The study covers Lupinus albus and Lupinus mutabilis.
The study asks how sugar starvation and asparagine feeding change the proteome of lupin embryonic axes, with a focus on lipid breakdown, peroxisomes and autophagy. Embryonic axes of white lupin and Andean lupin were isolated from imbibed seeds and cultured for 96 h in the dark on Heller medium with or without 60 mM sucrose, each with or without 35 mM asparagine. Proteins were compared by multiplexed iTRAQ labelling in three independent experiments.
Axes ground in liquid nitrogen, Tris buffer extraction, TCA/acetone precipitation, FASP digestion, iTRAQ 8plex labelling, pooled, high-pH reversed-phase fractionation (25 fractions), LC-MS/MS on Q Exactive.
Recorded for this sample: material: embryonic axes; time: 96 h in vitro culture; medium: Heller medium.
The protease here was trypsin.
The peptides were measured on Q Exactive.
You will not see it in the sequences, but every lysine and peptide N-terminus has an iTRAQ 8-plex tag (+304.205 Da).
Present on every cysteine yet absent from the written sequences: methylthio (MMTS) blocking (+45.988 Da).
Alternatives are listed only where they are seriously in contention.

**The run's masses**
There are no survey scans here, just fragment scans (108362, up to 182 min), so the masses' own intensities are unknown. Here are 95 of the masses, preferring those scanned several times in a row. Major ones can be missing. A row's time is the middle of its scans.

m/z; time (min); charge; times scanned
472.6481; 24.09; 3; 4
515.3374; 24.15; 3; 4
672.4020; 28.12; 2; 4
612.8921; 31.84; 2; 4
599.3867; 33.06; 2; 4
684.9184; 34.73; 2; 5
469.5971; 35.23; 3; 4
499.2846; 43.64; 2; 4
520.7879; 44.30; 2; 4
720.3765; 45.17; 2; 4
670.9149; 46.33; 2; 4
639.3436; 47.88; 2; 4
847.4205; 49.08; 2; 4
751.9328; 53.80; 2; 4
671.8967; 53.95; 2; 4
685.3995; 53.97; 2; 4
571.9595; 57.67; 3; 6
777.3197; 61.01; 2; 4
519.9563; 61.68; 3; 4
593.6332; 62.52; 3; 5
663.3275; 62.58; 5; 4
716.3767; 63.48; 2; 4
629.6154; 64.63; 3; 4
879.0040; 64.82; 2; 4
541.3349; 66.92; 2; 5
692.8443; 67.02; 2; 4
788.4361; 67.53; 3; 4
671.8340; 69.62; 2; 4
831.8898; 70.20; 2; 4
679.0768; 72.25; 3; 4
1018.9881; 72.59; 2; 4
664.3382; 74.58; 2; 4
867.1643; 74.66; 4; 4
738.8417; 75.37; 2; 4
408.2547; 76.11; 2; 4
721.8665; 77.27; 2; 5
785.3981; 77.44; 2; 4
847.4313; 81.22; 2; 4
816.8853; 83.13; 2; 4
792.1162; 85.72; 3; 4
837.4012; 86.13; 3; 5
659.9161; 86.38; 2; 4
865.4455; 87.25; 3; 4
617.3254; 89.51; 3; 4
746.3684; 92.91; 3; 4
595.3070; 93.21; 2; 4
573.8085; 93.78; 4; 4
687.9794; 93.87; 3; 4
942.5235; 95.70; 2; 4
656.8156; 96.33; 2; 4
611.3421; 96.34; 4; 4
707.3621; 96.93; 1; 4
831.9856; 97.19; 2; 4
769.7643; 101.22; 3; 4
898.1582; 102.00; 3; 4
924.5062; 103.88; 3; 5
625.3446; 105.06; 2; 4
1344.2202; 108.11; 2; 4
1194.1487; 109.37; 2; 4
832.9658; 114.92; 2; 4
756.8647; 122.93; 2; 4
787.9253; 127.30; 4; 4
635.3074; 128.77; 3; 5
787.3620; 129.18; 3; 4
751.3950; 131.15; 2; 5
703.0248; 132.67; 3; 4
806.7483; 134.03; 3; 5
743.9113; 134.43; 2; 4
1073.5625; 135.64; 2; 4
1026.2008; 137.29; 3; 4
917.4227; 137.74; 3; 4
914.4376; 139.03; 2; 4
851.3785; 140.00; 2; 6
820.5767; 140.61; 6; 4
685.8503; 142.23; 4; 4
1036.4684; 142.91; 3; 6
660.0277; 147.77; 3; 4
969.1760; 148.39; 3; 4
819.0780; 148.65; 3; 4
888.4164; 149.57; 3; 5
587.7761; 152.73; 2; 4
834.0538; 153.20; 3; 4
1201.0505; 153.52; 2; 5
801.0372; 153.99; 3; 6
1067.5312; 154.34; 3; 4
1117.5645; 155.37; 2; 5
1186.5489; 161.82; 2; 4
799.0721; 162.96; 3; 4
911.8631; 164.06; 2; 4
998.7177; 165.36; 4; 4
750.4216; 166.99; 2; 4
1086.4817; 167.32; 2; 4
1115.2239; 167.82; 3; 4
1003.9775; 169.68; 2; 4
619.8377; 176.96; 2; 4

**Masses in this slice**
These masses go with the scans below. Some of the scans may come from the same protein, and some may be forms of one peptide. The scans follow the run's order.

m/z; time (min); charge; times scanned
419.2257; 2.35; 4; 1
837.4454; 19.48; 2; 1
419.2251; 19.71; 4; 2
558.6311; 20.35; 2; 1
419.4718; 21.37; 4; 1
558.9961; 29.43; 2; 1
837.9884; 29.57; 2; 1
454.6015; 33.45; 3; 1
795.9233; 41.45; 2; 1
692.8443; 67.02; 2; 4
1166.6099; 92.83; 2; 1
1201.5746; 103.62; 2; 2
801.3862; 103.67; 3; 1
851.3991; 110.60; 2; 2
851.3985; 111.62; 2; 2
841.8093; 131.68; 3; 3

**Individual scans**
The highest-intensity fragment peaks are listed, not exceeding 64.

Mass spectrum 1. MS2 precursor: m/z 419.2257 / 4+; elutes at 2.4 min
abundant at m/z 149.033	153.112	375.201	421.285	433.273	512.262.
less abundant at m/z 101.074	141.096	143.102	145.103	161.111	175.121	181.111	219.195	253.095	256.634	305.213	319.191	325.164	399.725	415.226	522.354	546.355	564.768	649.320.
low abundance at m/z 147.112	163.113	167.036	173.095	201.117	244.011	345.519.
Assigned peaks:
y1 175.121
y3 375.201
y4 512.262
y4 2+ 256.634
y5 649.320
y5 2+ 325.164
y9 2+ 564.768
b1 433.273
b2 546.355
b4 2+ 399.725
int HD 253.095
tag ion 305.213
Best match: QLHDVQHHAER [0.99]

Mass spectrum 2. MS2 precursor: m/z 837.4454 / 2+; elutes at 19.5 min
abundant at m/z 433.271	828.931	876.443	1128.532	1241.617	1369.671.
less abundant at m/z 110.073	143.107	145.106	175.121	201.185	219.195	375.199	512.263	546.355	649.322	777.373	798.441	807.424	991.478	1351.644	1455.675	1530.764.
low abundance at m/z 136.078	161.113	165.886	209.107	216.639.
Same neutral mass as scan 1, at another charge, but 17 min later. The peaks in common include that scan's b1, b2, y1, y3, y4 and y5.
Assigned peaks:
y1 175.121
y3 375.199
y4 512.263
y5 649.322
y6 777.373
y7 876.443
y8 991.478
y9 1128.532
y10 1241.617
b1 433.271
b2 546.355
b4 798.441
prec-NH3 2+ 828.931
imm H 110.073
Best match: QLHDVQHHAER [0.99]

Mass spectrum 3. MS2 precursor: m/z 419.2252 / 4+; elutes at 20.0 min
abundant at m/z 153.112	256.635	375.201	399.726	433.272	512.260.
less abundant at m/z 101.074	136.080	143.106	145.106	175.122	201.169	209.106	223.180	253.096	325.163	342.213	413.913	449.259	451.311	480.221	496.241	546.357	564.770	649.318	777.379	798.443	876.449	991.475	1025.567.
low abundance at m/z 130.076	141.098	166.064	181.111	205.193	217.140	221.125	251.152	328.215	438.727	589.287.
The same precursor as scan 1, but 18 min later. Shared peaks include scan 1's b4 2+, y1, y3, y4, y4 2+, y5, y5 2+ and y9 2+.
Assigned peaks:
y1 175.122
y3 375.201
y4 512.260
y4 2+ 256.635
y5 649.318
y5 2+ 325.163
y6 777.379
y7 876.449
y7 2+ 438.727
y8 991.475
y8 2+ 496.241
y9 2+ 564.770
b1 433.272
b2 546.357
b3 2+ 342.213
b4 798.443
b4 2+ 399.726
b5 2+ 449.259
b6 1025.567
int HA-CO 181.111
int HA 209.106
int LH 251.152
int HD 253.096
int HDVQ 480.221
Best match: QLHDVQHHAER [0.99]

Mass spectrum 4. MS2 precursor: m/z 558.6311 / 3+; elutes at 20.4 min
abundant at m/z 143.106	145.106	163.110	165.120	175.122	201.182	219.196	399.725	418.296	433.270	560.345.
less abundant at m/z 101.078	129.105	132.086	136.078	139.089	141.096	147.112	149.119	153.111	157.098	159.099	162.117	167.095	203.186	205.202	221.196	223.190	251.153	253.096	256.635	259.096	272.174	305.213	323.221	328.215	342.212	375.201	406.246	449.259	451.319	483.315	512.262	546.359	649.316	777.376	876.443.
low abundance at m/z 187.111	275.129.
Same neutral mass as scan 3, at another charge and at about the same time. Recurring here: that scan's b5 2+, y1, y3, y4, y4 2+, y5, y6 and y7.
Assigned peaks:
y1 175.122
y3 375.201
y4 512.262
y4 2+ 256.635
y5 649.316
y6 777.376
y7 876.443
b1 433.270
b2 546.359
b3 2+ 342.212
b4 2+ 399.725
b5 2+ 449.259
tag ion 305.213
Best match: QLHDVQHHAER [0.99]

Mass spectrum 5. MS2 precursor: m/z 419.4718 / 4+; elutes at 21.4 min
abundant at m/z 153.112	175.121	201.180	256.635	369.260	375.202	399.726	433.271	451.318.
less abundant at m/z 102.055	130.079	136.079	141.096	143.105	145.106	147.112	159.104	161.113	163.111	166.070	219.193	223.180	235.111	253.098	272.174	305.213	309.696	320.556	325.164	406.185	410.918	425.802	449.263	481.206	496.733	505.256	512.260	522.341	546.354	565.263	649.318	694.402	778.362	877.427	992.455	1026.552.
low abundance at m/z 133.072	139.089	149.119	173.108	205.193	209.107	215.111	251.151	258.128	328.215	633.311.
Relative to scan 2, this peptide measures about 0.98 Da heavier. Recurring here: scan 2's b1, b2, y1, y3, y4 and y5. Shifted by that mass: scan 2's y6 to 778.362, y7 to 877.427, y8 to 992.455.
Assigned peaks:
y1 175.121
y3 375.202
y4 512.260
y4 2+ 256.635
y5 649.318
y5 2+ 325.164
y6 778.362
y7 877.427
y8 992.455
y8 2+ 496.733
y9 2+ 565.263
b1 433.271
b2 546.354
b4 2+ 399.726
b5 2+ 449.263
b6 1026.552
int HDVQ(+0.98) 481.206
imm E 102.055
tag ion 305.213
Best match: QLHDVQ(+0.98)HHAER [0.99]

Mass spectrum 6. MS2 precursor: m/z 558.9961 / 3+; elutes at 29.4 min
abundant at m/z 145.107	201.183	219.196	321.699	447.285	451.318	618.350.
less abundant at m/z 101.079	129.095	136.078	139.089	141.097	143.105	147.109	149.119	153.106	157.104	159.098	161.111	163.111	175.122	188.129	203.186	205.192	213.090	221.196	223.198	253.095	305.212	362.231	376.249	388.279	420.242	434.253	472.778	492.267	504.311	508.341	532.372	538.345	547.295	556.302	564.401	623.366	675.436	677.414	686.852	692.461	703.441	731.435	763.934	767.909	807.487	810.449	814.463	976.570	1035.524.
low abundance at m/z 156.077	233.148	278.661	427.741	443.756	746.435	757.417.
Assigned peaks:
y1 451.318
y2 564.401
y3 692.461
y4 807.487
y5 2+ 472.778
b1 376.249
b2 504.311
b3 618.350
b4 731.435
b6 2+ 492.267
y3-NH3 675.436
b7-H2O 2+ 547.295
a4 703.441
tag ion 305.212
Best match: AQNLHDQIK [0.99]

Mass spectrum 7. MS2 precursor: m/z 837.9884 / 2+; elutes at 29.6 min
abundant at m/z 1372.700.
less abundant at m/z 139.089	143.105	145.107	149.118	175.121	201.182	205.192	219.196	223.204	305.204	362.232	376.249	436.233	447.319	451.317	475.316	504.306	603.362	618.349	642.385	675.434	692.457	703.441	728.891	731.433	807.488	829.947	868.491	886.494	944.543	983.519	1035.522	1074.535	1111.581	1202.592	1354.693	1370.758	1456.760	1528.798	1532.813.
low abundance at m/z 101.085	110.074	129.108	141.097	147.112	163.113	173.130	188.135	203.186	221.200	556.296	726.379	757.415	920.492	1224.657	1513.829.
The same neutral mass as scan 6, at another charge and at about the same time. Recurring here: that scan's b1, b2, b3, b4, y1, y3 and y4.
Assigned peaks:
y1 451.317
y3 692.457
y4 807.488
y5 944.543
b1 376.249
b2 504.306
b3 618.349
b4 731.433
b5 868.491
b6 983.519
b7 1111.581
b7 2+ 556.296
b8 1224.657
y3-NH3 675.434
a4 703.441
Best match: AQNLHDQIK [0.99]

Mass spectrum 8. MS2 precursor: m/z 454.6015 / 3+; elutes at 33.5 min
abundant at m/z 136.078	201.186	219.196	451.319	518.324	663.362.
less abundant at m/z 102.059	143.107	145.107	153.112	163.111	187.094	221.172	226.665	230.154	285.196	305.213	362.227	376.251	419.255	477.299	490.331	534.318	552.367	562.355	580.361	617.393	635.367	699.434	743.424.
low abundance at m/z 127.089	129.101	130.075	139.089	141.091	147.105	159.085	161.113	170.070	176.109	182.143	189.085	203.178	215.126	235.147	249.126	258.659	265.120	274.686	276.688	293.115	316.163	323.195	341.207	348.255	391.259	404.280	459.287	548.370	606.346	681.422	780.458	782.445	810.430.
Assigned peaks:
y1 451.319
y2 552.367
y2 2+ 276.688
y3 699.434
b1 376.251
b2 477.299
b3 534.318
b4 663.362
b5 810.430
y3-H2O 681.422
b2-H2O 459.287
a1 348.255
a4 635.367
tag ion 305.213
Best match: ATGEFTK [0.99]

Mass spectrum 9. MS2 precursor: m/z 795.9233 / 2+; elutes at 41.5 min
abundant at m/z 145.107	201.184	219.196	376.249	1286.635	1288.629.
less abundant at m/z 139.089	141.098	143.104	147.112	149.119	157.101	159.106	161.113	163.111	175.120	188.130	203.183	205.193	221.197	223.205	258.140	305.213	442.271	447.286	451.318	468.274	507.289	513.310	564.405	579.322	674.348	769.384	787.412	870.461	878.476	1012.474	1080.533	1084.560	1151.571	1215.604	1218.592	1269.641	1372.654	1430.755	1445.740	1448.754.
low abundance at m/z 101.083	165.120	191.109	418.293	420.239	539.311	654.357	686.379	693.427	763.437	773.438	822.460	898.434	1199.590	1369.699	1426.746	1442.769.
Assigned peaks:
y1 451.318
y3 693.427
y4 822.460
y6 1084.560
y7 1215.604
b1 376.249
b2 507.289
b3 654.357
b4 769.384
b5 898.434
b6 1012.474
prec-NH3 2+ 787.412
tag ion 305.213
Best match: AMFDENQK [0.99]

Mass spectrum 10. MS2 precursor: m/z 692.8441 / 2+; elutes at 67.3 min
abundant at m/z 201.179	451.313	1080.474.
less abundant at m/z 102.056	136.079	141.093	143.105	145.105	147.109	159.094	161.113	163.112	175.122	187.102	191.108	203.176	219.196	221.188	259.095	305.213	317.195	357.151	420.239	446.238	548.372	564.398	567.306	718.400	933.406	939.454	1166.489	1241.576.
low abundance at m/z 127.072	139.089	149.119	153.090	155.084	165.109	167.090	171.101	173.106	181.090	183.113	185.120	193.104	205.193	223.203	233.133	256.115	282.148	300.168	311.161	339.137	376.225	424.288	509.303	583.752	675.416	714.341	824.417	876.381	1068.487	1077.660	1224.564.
Assigned peaks:
y1 175.122
y3 317.195
y4 446.238
y7 876.381
y8 933.406
b2 509.303
b4 824.417
b5 939.454
b6 1068.487
y3-NH3 300.168
a1 424.288
imm E 102.056
imm W 159.094
tag ion 305.213
Best match: FGWEDEAAR [0.99]

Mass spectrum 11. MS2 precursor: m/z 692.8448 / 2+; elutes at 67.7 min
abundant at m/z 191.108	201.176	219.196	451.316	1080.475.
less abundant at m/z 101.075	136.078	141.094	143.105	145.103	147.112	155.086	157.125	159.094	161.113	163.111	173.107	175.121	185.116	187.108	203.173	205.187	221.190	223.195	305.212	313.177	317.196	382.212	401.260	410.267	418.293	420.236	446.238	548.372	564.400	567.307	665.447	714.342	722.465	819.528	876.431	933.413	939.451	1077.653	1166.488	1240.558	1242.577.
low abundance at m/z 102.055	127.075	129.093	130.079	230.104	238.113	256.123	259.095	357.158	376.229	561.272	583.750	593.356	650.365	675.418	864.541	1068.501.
Same precursor as scan 10 and at about the same time. The peaks in common include scan 10's b5, b6, y1, y3, y4 and y8.
Assigned peaks:
y1 175.121
y3 317.196
y4 446.238
y5 561.272
y8 933.413
b5 939.451
b6 1068.501
imm E 102.055
imm W 159.094
tag ion 305.212
Best match: FGWEDEAAR [0.90]

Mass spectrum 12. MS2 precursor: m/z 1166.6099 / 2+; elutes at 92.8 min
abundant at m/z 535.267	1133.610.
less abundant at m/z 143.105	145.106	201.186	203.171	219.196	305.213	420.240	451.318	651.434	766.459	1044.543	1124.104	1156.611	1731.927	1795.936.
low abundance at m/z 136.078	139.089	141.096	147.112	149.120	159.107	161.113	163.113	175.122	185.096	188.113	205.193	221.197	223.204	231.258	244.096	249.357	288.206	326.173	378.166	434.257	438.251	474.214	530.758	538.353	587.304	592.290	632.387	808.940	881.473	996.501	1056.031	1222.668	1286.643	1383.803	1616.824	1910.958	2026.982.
Assigned peaks: nothing assigned
Best match: no reliable match

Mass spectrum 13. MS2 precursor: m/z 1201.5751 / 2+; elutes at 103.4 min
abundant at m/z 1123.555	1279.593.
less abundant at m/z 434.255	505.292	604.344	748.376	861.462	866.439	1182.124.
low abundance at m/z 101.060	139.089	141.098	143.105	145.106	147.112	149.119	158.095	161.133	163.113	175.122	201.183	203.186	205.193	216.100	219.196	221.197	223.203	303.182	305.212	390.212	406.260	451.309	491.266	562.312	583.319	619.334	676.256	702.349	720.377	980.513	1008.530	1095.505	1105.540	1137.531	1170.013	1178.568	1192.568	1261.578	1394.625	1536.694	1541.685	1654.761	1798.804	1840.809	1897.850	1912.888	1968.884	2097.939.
Assigned peaks:
y1 175.122
y2 303.182
y3 390.212
y5 604.344
y7 866.439
y10 1095.505
y12 1279.593
y13 1394.625
y14 1541.685
y15 1654.761
y17 1840.809
y18 1897.850
y19 1968.884
b1 434.255
b2 505.292
b3 562.312
b4 619.334
b5 748.376
b6 861.462
b7 1008.530
b8 1123.555
b13 1536.694
b15 1798.804
y1-NH3 158.095
y6-NH3 702.349
y12-H2O 1261.578
b8-H2O 1105.540
a1 406.260
a5 720.377
prec-H2O 2+ 1192.568
int SQ 216.100
tag ion 305.212
Best match: EAGGEIFDPSGGDFDITSQR [0.99]

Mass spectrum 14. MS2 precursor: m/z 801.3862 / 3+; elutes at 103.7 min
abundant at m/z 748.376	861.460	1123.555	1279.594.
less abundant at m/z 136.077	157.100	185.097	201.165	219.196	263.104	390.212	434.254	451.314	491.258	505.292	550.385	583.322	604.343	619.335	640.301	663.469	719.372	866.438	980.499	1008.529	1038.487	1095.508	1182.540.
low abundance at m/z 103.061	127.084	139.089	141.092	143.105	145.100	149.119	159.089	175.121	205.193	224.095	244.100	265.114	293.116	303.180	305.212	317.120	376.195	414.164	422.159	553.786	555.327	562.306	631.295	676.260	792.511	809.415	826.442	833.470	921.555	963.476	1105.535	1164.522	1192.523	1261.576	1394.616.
The same neutral mass as scan 13, in a different charge state and at about the same time. Recurring here: scan 13's y1, y2, y3, y5, y7, y10, y12 and y13.
Assigned peaks:
y1 175.121
y2 303.180
y3 390.212
y4 491.258
y5 604.343
y6 719.372
y7 866.438
y9 1038.487
y10 1095.508
y11 1182.540
y12 1279.594
y12 2+ 640.301
y13 1394.616
b1 434.254
b2 505.292
b3 562.306
b4 619.335
b5 748.376
b6 861.460
b7 1008.529
b8 1123.555
y11-H2O 1164.522
y12-H2O 1261.576
y12-H2O 2+ 631.295
b8-H2O 1105.535
a6 833.470
int FD 263.104
int PSGGD 414.164
tag ion 305.212
Best match: EAGGEIFDPSGGDFDITSQR [0.99]

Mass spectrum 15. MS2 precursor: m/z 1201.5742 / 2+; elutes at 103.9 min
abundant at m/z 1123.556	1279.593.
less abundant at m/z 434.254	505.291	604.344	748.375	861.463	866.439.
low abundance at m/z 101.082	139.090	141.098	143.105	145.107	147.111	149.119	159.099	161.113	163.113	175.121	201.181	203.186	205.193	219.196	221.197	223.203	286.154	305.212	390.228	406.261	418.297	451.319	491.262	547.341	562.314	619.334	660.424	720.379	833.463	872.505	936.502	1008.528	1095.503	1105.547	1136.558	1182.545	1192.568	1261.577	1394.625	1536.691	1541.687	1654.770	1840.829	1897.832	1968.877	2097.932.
Same precursor as scan 13. Shared peaks include scan 13's y10, y12, y13, y14, y15, y17, y18 and y19.
Assigned peaks:
y1 175.121
y4 491.262
y5 604.344
y7 866.439
y10 1095.503
y11 1182.545
y12 1279.593
y13 1394.625
y14 1541.687
y15 1654.770
y17 1840.829
y18 1897.832
y19 1968.877
b1 434.254
b2 505.291
b3 562.314
b4 619.334
b5 748.375
b6 861.463
b7 1008.528
b8 1123.556
b13 1536.691
y2-NH3 286.154
y12-H2O 1261.577
b8-H2O 1105.547
a1 406.261
a5 720.379
a6 833.463
prec-H2O 2+ 1192.568
tag ion 305.212
Best match: EAGGEIFDPSGGDFDITSQR [0.99]

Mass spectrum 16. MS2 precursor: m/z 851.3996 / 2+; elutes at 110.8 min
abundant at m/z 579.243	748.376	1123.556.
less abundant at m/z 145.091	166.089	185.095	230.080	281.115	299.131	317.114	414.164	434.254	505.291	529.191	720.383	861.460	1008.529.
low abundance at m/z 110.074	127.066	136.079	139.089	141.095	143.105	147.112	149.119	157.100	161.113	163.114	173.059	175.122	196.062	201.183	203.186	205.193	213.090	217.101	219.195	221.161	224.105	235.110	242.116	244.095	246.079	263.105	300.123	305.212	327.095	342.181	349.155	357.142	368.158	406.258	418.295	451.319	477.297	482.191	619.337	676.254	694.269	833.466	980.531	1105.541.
Against scan 15, this peptide measures about 700.35 Da lighter. Shared peaks include that scan's b1, b2, b4, b5, b6, b7 and b8. Moved by the same mass: scan 15's y7 to 166.089 (y1 here), y11 to 482.191 (y5 here), y12 to 579.243 (y6 here), y13 to 694.269 (y7 here).
Assigned peaks:
y1 166.089
y2 281.115
y5 482.191
y6 579.243
y7 694.269
b1 434.254
b2 505.291
b4 619.337
b5 748.376
b6 861.460
b7 1008.529
b8 1123.556
y2-H2O 263.105
y7-H2O 676.254
b8-H2O 1105.541
a1 406.258
a2 477.297
a5 720.383
a6 833.466
a7 980.531
int PSG 242.116
int GGE 244.095
int DPSG 357.142
int PSGGD 414.164
tag ion 305.212
Best match: EAGGEIFDPSGGDF [0.99]

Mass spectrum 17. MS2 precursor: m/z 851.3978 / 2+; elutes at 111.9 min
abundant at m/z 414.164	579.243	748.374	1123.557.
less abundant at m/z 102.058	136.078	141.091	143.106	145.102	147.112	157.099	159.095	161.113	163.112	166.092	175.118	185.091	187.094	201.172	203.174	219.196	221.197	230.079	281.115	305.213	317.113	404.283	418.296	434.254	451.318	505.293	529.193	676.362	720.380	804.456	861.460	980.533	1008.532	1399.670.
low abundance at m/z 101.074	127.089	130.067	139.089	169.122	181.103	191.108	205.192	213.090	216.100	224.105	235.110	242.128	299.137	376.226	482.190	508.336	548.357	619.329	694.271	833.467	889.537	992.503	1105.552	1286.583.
Same precursor as scan 16. Recurring here: scan 16's b5, b6, b7, b8, y2, y5, y6 and y7.
Assigned peaks:
y2 281.115
y5 482.190
y6 579.243
y7 694.271
b1 434.254
b2 505.293
b4 619.329
b5 748.374
b6 861.460
b7 1008.532
b8 1123.557
b8-H2O 1105.552
a5 720.380
a6 833.467
a7 980.533
int GGD 230.079
int PSGG 299.137
int PSGGD 414.164
tag ion 305.213
Best match: EAGGEIFDPSGGDF [0.99]

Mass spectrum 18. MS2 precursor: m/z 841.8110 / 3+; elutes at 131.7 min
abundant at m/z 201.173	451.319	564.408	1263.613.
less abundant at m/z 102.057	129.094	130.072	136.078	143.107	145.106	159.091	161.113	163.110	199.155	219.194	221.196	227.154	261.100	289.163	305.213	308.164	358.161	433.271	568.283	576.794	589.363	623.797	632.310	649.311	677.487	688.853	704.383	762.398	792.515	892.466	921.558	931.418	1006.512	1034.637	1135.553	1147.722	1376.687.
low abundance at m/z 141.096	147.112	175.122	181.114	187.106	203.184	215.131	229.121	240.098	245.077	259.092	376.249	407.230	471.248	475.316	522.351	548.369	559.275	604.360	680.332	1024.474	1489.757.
Assigned peaks:
y1 451.319
y2 564.408
y3 677.487
y4 792.515
y5 921.558
y6 1034.637
y7 1147.722
b1 433.271
b3 589.363
b4 704.383
b6 892.466
b7 1006.512
b8 1135.553
b9 1263.613
b10 1376.687
int ED 245.077
int IED 358.161
int LIED 471.248
imm E 102.057
tag ion 305.213
Best match: QGVDTSNEQLLIEDIIK [0.99]

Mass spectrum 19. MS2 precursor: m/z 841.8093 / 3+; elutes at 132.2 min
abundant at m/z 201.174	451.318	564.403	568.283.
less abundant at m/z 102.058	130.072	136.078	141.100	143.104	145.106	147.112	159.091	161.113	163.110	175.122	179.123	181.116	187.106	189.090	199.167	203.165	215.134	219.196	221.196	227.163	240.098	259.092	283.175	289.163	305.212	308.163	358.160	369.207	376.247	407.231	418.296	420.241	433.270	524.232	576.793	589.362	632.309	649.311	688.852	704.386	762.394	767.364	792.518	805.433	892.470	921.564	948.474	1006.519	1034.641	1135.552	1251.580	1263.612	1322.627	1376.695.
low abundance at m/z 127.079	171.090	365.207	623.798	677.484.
Same precursor as scan 18. Shared peaks include that scan's b9, b10, y1, y2, y3, y4, y5 and y6.
Assigned peaks:
y1 451.318
y2 564.403
y3 677.484
y4 792.518
y5 921.564
y6 1034.641
b1 433.270
b3 589.362
b4 704.386
b5 805.433
b6 892.470
b7 1006.519
b8 1135.552
b9 1263.612
b10 1376.695
int IED 358.160
tag ion 305.212
Best match: QGVDTSNEQLLIEDIIK [0.99]

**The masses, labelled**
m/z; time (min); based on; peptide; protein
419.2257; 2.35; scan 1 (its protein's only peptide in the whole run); QLHDVQHHAER; Putative START-like domain-containing protein (A0A6A4PD26) (rests on one peptide)
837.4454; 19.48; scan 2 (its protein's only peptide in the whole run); QLHDVQHHAER; Putative START-like domain-containing protein (A0A6A4PD26) (rests on one peptide)
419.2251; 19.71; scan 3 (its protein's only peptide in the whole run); QLHDVQHHAER; Putative START-like domain-containing protein (A0A6A4PD26) (rests on one peptide)
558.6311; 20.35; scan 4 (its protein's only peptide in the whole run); QLHDVQHHAER; Putative START-like domain-containing protein (A0A6A4PD26) (rests on one peptide)
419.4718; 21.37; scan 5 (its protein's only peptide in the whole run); QLHDVQ(+0.98)HHAER; Putative START-like domain-containing protein (A0A6A4PD26) (rests on one peptide)
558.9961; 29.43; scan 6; AQNLHDQIK; glucan endo-1,3-beta-D-glucosidase (A0A6A4P8B8)
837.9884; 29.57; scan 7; AQNLHDQIK; glucan endo-1,3-beta-D-glucosidase (A0A6A4P8B8)
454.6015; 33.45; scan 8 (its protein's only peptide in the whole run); ATGEFTK; Coatomer subunit beta (A0A6A4MJK0) (rests on one peptide)
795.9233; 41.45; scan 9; AMFDENQK; glucan endo-1,3-beta-D-glucosidase (A0A6A4P8B8)
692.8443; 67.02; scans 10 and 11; FGWEDEAAR; Trans-cinnamate 4-monooxygenase (A0A6A4QM86)
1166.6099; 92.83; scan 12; no label; -
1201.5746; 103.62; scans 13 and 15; EAGGEIFDPSGGDFDITSQR; Inositol-1-monophosphatase (A0A6A4NXR5)
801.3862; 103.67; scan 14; EAGGEIFDPSGGDFDITSQR; Inositol-1-monophosphatase (A0A6A4NXR5)
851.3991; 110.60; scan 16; EAGGEIFDPSGGDF; Inositol-1-monophosphatase (A0A6A4NXR5)
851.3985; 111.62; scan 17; EAGGEIFDPSGGDF; Inositol-1-monophosphatase (A0A6A4NXR5)
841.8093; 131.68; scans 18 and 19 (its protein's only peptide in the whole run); QGVDTSNEQLLIEDIIK; Putative acid--thiol ligase (A0A6A5NUI5) (rests on one peptide)

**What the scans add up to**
- Scans 6, 7 and 9: 2 peptides of glucan endo-1,3-beta-D-glucosidase (Lalb_Chr15g0089251, A0A6A4P8B8, Lupinus albus). These scans cover residues 155-163 and 318-325 of its 372 residues.
- Scans 13, 14, 15, 16 and 17: 2 peptides of Inositol-1-monophosphatase (Lalb_Chr20g0119321, A0A6A4NXR5, Lupinus albus). These scans cover residues 232-251 of its 271 residues.